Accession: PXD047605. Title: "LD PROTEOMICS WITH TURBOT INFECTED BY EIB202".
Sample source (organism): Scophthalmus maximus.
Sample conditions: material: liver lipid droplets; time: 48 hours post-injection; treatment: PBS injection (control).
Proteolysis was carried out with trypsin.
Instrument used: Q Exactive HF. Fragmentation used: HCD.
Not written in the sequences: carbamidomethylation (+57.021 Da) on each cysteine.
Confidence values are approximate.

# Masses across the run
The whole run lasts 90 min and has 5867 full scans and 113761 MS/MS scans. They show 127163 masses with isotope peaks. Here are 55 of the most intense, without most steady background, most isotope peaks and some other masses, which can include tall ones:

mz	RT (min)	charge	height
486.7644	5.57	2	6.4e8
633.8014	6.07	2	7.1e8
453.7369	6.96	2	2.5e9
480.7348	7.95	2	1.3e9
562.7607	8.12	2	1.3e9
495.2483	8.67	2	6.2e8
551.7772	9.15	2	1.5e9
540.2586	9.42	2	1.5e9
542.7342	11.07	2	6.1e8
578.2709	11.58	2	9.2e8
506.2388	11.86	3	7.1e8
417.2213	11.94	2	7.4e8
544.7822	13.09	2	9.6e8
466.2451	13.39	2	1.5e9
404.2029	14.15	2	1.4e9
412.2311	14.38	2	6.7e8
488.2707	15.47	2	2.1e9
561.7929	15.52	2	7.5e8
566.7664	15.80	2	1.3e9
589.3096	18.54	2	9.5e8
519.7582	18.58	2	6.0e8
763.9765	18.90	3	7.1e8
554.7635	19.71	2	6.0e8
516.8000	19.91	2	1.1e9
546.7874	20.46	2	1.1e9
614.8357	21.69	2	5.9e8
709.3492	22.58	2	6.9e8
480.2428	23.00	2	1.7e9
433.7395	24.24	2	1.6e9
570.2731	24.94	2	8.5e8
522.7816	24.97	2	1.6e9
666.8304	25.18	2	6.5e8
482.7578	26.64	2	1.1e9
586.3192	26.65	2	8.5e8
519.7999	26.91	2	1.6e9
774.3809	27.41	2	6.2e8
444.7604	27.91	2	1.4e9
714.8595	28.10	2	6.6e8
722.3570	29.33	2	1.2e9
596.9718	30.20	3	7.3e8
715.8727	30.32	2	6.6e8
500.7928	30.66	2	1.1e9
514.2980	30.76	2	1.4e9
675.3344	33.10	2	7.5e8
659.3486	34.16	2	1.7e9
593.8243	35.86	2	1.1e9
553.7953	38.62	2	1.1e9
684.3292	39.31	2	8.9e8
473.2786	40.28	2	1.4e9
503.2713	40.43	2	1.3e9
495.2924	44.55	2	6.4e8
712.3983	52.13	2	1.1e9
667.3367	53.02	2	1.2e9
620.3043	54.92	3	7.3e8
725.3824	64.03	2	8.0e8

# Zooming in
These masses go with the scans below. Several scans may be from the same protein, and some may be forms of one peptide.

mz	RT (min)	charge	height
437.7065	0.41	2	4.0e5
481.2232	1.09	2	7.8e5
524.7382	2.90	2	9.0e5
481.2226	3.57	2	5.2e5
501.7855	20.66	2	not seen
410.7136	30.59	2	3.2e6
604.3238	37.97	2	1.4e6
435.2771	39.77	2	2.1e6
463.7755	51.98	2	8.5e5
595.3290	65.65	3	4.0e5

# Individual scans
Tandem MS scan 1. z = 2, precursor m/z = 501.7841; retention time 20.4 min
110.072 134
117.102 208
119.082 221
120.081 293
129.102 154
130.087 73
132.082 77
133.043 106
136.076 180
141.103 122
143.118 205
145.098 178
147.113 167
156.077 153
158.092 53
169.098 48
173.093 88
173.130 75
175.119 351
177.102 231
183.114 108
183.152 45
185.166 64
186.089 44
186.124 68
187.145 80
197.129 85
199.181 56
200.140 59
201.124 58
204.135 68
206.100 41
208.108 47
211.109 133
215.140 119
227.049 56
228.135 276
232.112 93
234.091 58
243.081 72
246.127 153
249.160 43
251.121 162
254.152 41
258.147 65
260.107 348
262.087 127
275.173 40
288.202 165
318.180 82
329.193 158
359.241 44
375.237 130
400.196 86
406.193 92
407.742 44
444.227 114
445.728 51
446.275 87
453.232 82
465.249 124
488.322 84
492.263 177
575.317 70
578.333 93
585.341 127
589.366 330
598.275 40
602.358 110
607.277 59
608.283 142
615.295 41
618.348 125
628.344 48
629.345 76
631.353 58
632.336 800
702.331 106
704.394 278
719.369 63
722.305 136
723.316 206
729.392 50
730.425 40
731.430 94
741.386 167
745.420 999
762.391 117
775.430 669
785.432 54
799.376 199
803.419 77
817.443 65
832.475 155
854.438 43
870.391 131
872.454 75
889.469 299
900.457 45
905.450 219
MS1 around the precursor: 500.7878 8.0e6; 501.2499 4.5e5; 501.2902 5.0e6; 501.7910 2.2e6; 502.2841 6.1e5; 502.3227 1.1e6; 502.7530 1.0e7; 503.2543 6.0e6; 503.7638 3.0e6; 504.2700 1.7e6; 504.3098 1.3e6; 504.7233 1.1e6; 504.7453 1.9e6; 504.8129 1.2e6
Matched peaks: 175.119 y1 +R | 375.237 y3 +TV | 488.322 y4 +L | 589.366 y5 +T | 704.394 y6 +D | 775.430 y7 +A | 889.469 y8 +N | 228.135 b2 +LN | 729.392 b7 | 158.092 y1-NH3 | 872.454 y8-NH3 | 211.109 b2-NH3 | 200.140 a2
Candidate: LNADTLTVR, 0.99
Likely co-fragmented peptide: VCLGESLAR, 2+, precursor 502.76. Ions: 260.107 b2 | 359.241 y3 | 446.275 y4 | 575.317 y5 | 632.336 y6 | 745.420 y7 | 905.450 y8

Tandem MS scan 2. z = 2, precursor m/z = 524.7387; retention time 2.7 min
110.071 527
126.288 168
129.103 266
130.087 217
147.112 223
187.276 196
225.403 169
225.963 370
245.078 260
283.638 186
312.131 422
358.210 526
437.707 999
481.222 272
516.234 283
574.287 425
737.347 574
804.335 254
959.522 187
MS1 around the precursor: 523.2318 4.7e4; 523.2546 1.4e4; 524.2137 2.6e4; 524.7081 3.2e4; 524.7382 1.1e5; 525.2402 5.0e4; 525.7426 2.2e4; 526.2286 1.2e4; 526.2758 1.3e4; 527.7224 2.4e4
Matched peaks: 147.112 y1 +K | 358.210 y4 +GPG | 574.287 y6 +SE | 737.347 y7 +Y | 437.707 y8++ +H | 481.222 y9++ +S | 312.131 b3 +SSH | 129.103 y1-H2O | 130.087 y1-NH3 | 110.071 imm(H)
Candidate: SSHYSEGPGK, 0.99

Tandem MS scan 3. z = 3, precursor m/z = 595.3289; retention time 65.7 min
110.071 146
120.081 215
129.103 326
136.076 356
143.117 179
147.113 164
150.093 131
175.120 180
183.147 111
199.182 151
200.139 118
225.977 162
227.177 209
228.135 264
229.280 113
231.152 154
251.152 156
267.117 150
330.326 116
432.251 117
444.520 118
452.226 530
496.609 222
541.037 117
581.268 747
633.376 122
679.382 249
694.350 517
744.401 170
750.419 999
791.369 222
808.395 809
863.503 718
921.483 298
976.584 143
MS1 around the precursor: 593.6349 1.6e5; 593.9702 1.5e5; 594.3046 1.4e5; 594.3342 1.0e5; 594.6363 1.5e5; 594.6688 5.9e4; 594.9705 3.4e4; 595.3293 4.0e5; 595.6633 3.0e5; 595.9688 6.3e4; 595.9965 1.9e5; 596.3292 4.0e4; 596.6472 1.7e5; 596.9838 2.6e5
Matched peaks: 175.120 y1 +R | 452.226 y4 +GYG | 581.268 y5 +E | 694.350 y6 +L | 808.395 y7 +N | 921.483 y8 +L | 251.152 b2 +LH | 679.382 b6 | 750.419 b7 +A | 863.503 b8 +L | 432.251 b8++ | 976.584 b9 +L | 791.369 y7-NH3 | 199.182 int. LL-CO | 200.139 int. LN-CO | 227.177 int. LL | 228.135 int. LN | 110.071 imm(H) | 136.076 imm(Y)
Candidate: LHSLDLALLNLEGYGR, 0.99

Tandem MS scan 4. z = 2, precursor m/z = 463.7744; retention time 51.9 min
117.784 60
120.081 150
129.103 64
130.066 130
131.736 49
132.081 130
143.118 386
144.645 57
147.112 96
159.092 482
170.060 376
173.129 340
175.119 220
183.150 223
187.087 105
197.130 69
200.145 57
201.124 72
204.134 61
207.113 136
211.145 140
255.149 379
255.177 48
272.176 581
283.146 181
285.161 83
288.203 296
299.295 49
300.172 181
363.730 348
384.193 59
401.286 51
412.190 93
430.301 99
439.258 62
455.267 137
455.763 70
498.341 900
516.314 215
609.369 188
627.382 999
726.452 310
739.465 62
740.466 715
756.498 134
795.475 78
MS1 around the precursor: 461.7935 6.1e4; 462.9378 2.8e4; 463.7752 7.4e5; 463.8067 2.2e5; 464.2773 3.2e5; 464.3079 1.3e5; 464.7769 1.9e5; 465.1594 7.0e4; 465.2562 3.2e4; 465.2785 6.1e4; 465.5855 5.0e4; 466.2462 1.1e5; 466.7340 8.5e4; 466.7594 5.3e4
Matched peaks: 175.119 y1 +R | 288.203 y2 +L | 401.286 y3 +L | 498.341 y4 +P | 627.382 y5 +E | 740.466 y6 +L | 300.172 b2 +WL | 609.369 y5-H2O | 272.176 a2 | 455.267 parent-NH3++ | 183.150 int. PL-CO | 211.145 int. PL | 159.092 imm(W)
Candidate: WLEPLLR, 0.90

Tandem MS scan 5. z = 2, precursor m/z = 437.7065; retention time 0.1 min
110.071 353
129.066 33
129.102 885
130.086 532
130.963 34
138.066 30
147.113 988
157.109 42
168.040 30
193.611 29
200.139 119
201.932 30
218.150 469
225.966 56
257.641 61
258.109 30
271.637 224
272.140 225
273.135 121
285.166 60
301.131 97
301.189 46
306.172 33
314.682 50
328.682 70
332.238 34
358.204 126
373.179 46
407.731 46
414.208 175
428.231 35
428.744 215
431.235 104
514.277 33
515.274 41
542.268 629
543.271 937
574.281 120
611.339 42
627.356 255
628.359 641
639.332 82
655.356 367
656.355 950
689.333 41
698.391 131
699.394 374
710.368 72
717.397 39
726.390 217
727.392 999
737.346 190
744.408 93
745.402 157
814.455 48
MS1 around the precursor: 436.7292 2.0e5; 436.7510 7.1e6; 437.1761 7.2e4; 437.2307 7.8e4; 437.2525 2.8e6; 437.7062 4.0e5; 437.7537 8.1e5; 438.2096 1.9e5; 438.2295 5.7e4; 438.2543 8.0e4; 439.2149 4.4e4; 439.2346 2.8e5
Against scan 2, this peptide measures about 174.06 Da lighter. Shared peaks include that scan's y1, y4, y6 and y7.
Matched peaks: 147.113 y1 +K | 301.189 y3 +PG | 358.204 y4 +G | 574.281 y6 +SE | 737.346 y7 +Y | 301.131 b2 +HY | 129.102 y1-H2O | 130.086 y1-NH3 | 273.135 a2 | 110.071 imm(H)
Candidate: HYSEGPGK, 0.98

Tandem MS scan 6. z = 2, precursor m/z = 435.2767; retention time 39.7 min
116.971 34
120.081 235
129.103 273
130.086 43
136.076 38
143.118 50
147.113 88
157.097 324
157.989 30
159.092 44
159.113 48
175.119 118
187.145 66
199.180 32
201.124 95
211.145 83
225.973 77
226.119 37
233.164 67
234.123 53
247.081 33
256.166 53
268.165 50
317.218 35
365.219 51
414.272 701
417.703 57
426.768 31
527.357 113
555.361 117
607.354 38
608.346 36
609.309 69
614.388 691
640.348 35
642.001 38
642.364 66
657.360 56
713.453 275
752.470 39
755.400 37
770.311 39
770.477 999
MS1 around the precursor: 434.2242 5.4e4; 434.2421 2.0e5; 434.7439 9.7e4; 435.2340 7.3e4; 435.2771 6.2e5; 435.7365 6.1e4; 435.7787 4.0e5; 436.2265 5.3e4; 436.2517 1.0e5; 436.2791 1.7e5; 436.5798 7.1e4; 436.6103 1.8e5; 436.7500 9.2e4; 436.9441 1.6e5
Matched peaks: 147.113 y1 +K | 317.218 y3 +GL | 414.272 y4 +P | 527.357 y5 +L | 614.388 y6 +S | 713.453 y7 +V | 770.477 y8 +G | 157.097 b2 +VG | 256.166 b3 +V | 130.086 y1-NH3 | 752.470 y8-H2O | 129.103 a2 | 426.768 parent-NH3++ | 201.124 int. SL | 211.145 int. LP | 268.165 int. LPG
Candidate: VGVSLPGLK, 0.99

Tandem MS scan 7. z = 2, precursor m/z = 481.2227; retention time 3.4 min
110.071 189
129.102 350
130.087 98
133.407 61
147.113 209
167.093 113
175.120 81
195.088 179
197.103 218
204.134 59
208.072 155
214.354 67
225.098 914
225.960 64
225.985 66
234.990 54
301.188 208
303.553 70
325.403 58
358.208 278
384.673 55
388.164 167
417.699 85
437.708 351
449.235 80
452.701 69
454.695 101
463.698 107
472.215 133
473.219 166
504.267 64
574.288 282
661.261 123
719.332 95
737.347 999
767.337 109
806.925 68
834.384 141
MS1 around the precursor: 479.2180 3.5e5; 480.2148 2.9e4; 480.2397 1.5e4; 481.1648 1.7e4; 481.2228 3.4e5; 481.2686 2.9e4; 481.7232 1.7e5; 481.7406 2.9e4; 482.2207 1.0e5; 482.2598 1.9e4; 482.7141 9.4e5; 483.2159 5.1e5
Against scan 2, this peptide measures about 87.03 Da lighter. Recurring here: scan 2's y1, y4, y6, y7 and y8++. Moved by the same mass: scan 2's b3 to 225.098 (b2 here).
Matched peaks: 147.113 y1 +K | 204.134 y2 +G | 301.188 y3 +P | 358.208 y4 +G | 574.288 y6 +SE | 737.347 y7 +Y | 437.708 y8++ +H | 225.098 b2 +SH | 388.164 b3 +Y | 661.261 b6 +SEG | 129.102 y1-H2O | 130.087 y1-NH3 | 719.332 y7-H2O | 197.103 a2 | 472.215 parent-H2O++ | 110.071 imm(H)
Candidate: SHYSEGPGK, 0.99

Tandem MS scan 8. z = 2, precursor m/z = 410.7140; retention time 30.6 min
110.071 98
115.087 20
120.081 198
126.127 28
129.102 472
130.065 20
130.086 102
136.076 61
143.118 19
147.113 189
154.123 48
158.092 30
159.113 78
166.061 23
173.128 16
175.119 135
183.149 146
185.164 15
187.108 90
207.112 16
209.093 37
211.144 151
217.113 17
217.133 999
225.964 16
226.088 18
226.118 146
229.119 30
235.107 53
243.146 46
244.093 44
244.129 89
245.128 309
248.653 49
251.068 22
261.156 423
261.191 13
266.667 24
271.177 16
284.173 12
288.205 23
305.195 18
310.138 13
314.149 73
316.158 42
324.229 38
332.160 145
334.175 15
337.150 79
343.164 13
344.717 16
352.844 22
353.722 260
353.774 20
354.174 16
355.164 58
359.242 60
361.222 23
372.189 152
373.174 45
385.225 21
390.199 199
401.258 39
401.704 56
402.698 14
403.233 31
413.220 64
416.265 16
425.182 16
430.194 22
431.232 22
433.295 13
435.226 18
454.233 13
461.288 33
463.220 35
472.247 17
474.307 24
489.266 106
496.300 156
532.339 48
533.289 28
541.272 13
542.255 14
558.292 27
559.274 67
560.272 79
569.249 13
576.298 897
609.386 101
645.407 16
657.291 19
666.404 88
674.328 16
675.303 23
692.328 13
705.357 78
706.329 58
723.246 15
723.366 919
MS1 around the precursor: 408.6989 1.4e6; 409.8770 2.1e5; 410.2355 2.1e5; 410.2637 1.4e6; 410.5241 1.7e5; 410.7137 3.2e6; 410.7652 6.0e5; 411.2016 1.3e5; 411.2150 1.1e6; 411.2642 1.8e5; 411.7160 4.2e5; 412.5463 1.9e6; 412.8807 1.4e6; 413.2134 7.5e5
Matched peaks: 147.113 y1 +K | 261.156 y2 +N | 390.199 y3 +E | 489.266 y4 +V | 576.298 y5 +S | 723.366 y6 +F | 245.128 b2 +PF | 332.160 b3 +S | 431.232 b4 +V | 560.272 b5 +E | 129.102 y1-H2O | 130.086 y1-NH3 | 243.146 y2-H2O | 244.129 y2-NH3 | 372.189 y3-H2O | 373.174 y3-NH3 | 558.292 y5-H2O | 559.274 y5-NH3 | 705.357 y6-H2O | 314.149 b3-H2O | 413.220 b4-H2O | 542.255 b5-H2O | 657.291 b6-NH3 | 217.133 a2 | 403.233 a4 | 401.704 parent-H2O++ | 159.113 int. SV-CO | 187.108 int. SV | 207.112 int. FS-CO | 229.119 int. VE | 235.107 int. FS | 244.093 int. EN | 334.175 int. FSV | 343.164 int. VEN | 430.194 int. SVEN | 463.220 int. FSVE | 120.081 imm(F)
Candidate: PFSVENK, 0.99

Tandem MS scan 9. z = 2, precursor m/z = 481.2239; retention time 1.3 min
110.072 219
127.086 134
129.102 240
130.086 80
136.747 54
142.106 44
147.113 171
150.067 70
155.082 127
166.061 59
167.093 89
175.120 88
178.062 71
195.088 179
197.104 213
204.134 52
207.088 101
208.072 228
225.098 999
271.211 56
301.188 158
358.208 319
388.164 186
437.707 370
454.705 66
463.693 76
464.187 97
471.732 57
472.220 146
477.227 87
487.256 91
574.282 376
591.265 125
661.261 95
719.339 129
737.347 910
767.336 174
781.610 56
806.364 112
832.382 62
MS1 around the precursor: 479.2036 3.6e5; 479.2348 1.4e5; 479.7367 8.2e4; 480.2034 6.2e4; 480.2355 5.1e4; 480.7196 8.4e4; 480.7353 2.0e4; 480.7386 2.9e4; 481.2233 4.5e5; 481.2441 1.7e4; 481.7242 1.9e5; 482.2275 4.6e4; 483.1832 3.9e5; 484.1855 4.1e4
Same precursor as scan 7, but 2 min earlier. The peaks in common include scan 7's b6, y1, y2, y3, y4, y6, y7 and y8++.
Matched peaks: 147.113 y1 +K | 204.134 y2 +G | 301.188 y3 +P | 358.208 y4 +G | 487.256 y5 +E | 574.282 y6 +S | 737.347 y7 +Y | 437.707 y8++ +H | 225.098 b2 +SH | 388.164 b3 +Y | 661.261 b6 +SEG | 129.102 y1-H2O | 130.086 y1-NH3 | 719.339 y7-H2O | 207.088 b2-H2O | 197.104 a2 | 472.220 parent-H2O++ | 127.086 int. GP-CO | 155.082 int. GP | 110.072 imm(H)
Candidate: SHYSEGPGK, 0.99

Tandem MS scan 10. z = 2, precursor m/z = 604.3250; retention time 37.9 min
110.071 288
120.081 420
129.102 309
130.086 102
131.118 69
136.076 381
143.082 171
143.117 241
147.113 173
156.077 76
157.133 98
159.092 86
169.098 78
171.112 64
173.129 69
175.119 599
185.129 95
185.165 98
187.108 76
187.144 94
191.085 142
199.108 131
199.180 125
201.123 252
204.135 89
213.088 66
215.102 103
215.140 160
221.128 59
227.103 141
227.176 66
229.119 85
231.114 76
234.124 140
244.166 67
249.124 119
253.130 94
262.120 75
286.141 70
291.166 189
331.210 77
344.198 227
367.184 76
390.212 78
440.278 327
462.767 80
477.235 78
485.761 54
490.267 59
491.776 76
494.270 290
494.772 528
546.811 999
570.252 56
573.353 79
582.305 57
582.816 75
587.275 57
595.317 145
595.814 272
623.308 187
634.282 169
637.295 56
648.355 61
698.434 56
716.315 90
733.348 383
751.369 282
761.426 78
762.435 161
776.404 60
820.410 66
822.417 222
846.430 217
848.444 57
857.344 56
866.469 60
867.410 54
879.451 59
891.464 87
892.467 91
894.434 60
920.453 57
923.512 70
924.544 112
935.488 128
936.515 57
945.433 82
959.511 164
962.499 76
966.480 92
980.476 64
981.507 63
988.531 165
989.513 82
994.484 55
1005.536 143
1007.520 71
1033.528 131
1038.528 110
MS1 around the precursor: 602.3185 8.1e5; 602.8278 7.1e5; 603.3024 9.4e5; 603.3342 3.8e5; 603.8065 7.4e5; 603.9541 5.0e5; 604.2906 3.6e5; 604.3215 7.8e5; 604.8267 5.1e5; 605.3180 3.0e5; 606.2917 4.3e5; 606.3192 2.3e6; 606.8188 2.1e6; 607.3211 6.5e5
Matched peaks: 175.119 y1 +R | 390.212 y3 +QS | 634.282 y5 +ED | 733.348 y6 +V | 367.184 y6++ | 846.430 y7 +I | 959.511 y8 +L | 249.124 b2 +FT | 1033.528 b9 | 716.315 y6-NH3 | 231.114 b2-H2O | 344.198 b3-H2O | 221.128 a2 | 595.317 parent-H2O++ | 595.814 parent-NH3++ | 120.081 imm(F)
Candidate: FTLIVEDQSR, 0.65; none of these, 0.35
Likely co-fragmented peptide: VDATEETELAQEYGVR, 3+, precursor 603.95. Ions: 215.102 b2 | 286.141 b3 | 331.210 y3 | 494.270 y4 | 751.369 y6 | 822.417 y7

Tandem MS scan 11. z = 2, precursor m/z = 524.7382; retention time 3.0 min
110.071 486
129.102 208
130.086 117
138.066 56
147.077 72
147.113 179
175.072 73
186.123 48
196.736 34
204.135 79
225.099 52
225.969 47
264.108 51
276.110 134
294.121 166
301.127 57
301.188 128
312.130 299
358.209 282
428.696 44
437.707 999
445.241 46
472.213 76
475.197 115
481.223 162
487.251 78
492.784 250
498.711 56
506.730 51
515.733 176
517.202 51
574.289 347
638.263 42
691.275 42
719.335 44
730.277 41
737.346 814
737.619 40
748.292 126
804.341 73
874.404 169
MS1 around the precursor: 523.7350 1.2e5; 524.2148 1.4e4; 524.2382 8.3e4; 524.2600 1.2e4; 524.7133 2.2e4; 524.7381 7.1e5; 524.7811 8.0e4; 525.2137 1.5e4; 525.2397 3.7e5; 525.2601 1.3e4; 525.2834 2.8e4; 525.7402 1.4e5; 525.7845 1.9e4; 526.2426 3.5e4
The same precursor as scan 2 and at about the same time. Recurring here: scan 2's b3, y1, y4, y6, y7, y8++ and y9++.
Matched peaks: 147.113 y1 +K | 204.135 y2 +G | 301.188 y3 +P | 358.209 y4 +G | 487.251 y5 +E | 574.289 y6 +S | 737.346 y7 +Y | 874.404 y8 +H | 437.707 y8++ | 481.223 y9++ +S | 175.072 b2 +SS | 312.130 b3 +H | 475.197 b4 +Y | 691.275 b6 +SE | 748.292 b7 +G | 129.102 y1-H2O | 130.086 y1-NH3 | 186.123 y2-H2O | 719.335 y7-H2O | 428.696 y8-H2O++ | 472.213 y9-H2O++ | 294.121 b3-H2O | 730.277 b7-H2O | 147.077 a2 | 515.733 parent-H2O++ | 225.099 int. SH | 301.127 int. HY | 517.202 int. HYSE | 110.071 imm(H)
Candidate: SSHYSEGPGK, 0.99

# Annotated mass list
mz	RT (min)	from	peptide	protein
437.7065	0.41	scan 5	HYSEGPGK	COX7C
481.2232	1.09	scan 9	SHYSEGPGK	COX7C
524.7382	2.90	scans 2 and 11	SSHYSEGPGK	COX7C
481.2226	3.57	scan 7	SHYSEGPGK	COX7C
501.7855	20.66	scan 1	LNADTLTVR	ACAD11
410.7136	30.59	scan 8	PFSVENK	COX7C
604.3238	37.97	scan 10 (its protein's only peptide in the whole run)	FTLIVEDQSR (uncertain)	Fibronectin type-III domain-containing protein (A0A2U9BHN6), if the peptide is right (rests on one peptide)
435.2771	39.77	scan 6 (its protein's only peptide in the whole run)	VGVSLPGLK	H15 domain-containing protein (A0A6A4SV51) (rests on one peptide)
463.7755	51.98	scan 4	WLEPLLR	ACAD11
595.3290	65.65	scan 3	LHSLDLALLNLEGYGR	ACAD11

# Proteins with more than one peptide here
- Scans 1, 3 and 4: 3 peptides of Acyl-CoA dehydrogenase family member 11 (ACAD11, A0A6A4S8W7). These scans cover residues 60-68, 177-192 and 508-514 of its 798 residues.
- Scans 2, 5, 7, 8, 9 and 11: 4 peptides of Cytochrome c oxidase subunit 7C, mitochondrial (COX7C, A0A2U9BTR3). These scans cover residues 16-25 and 28-34 of its 63 residues.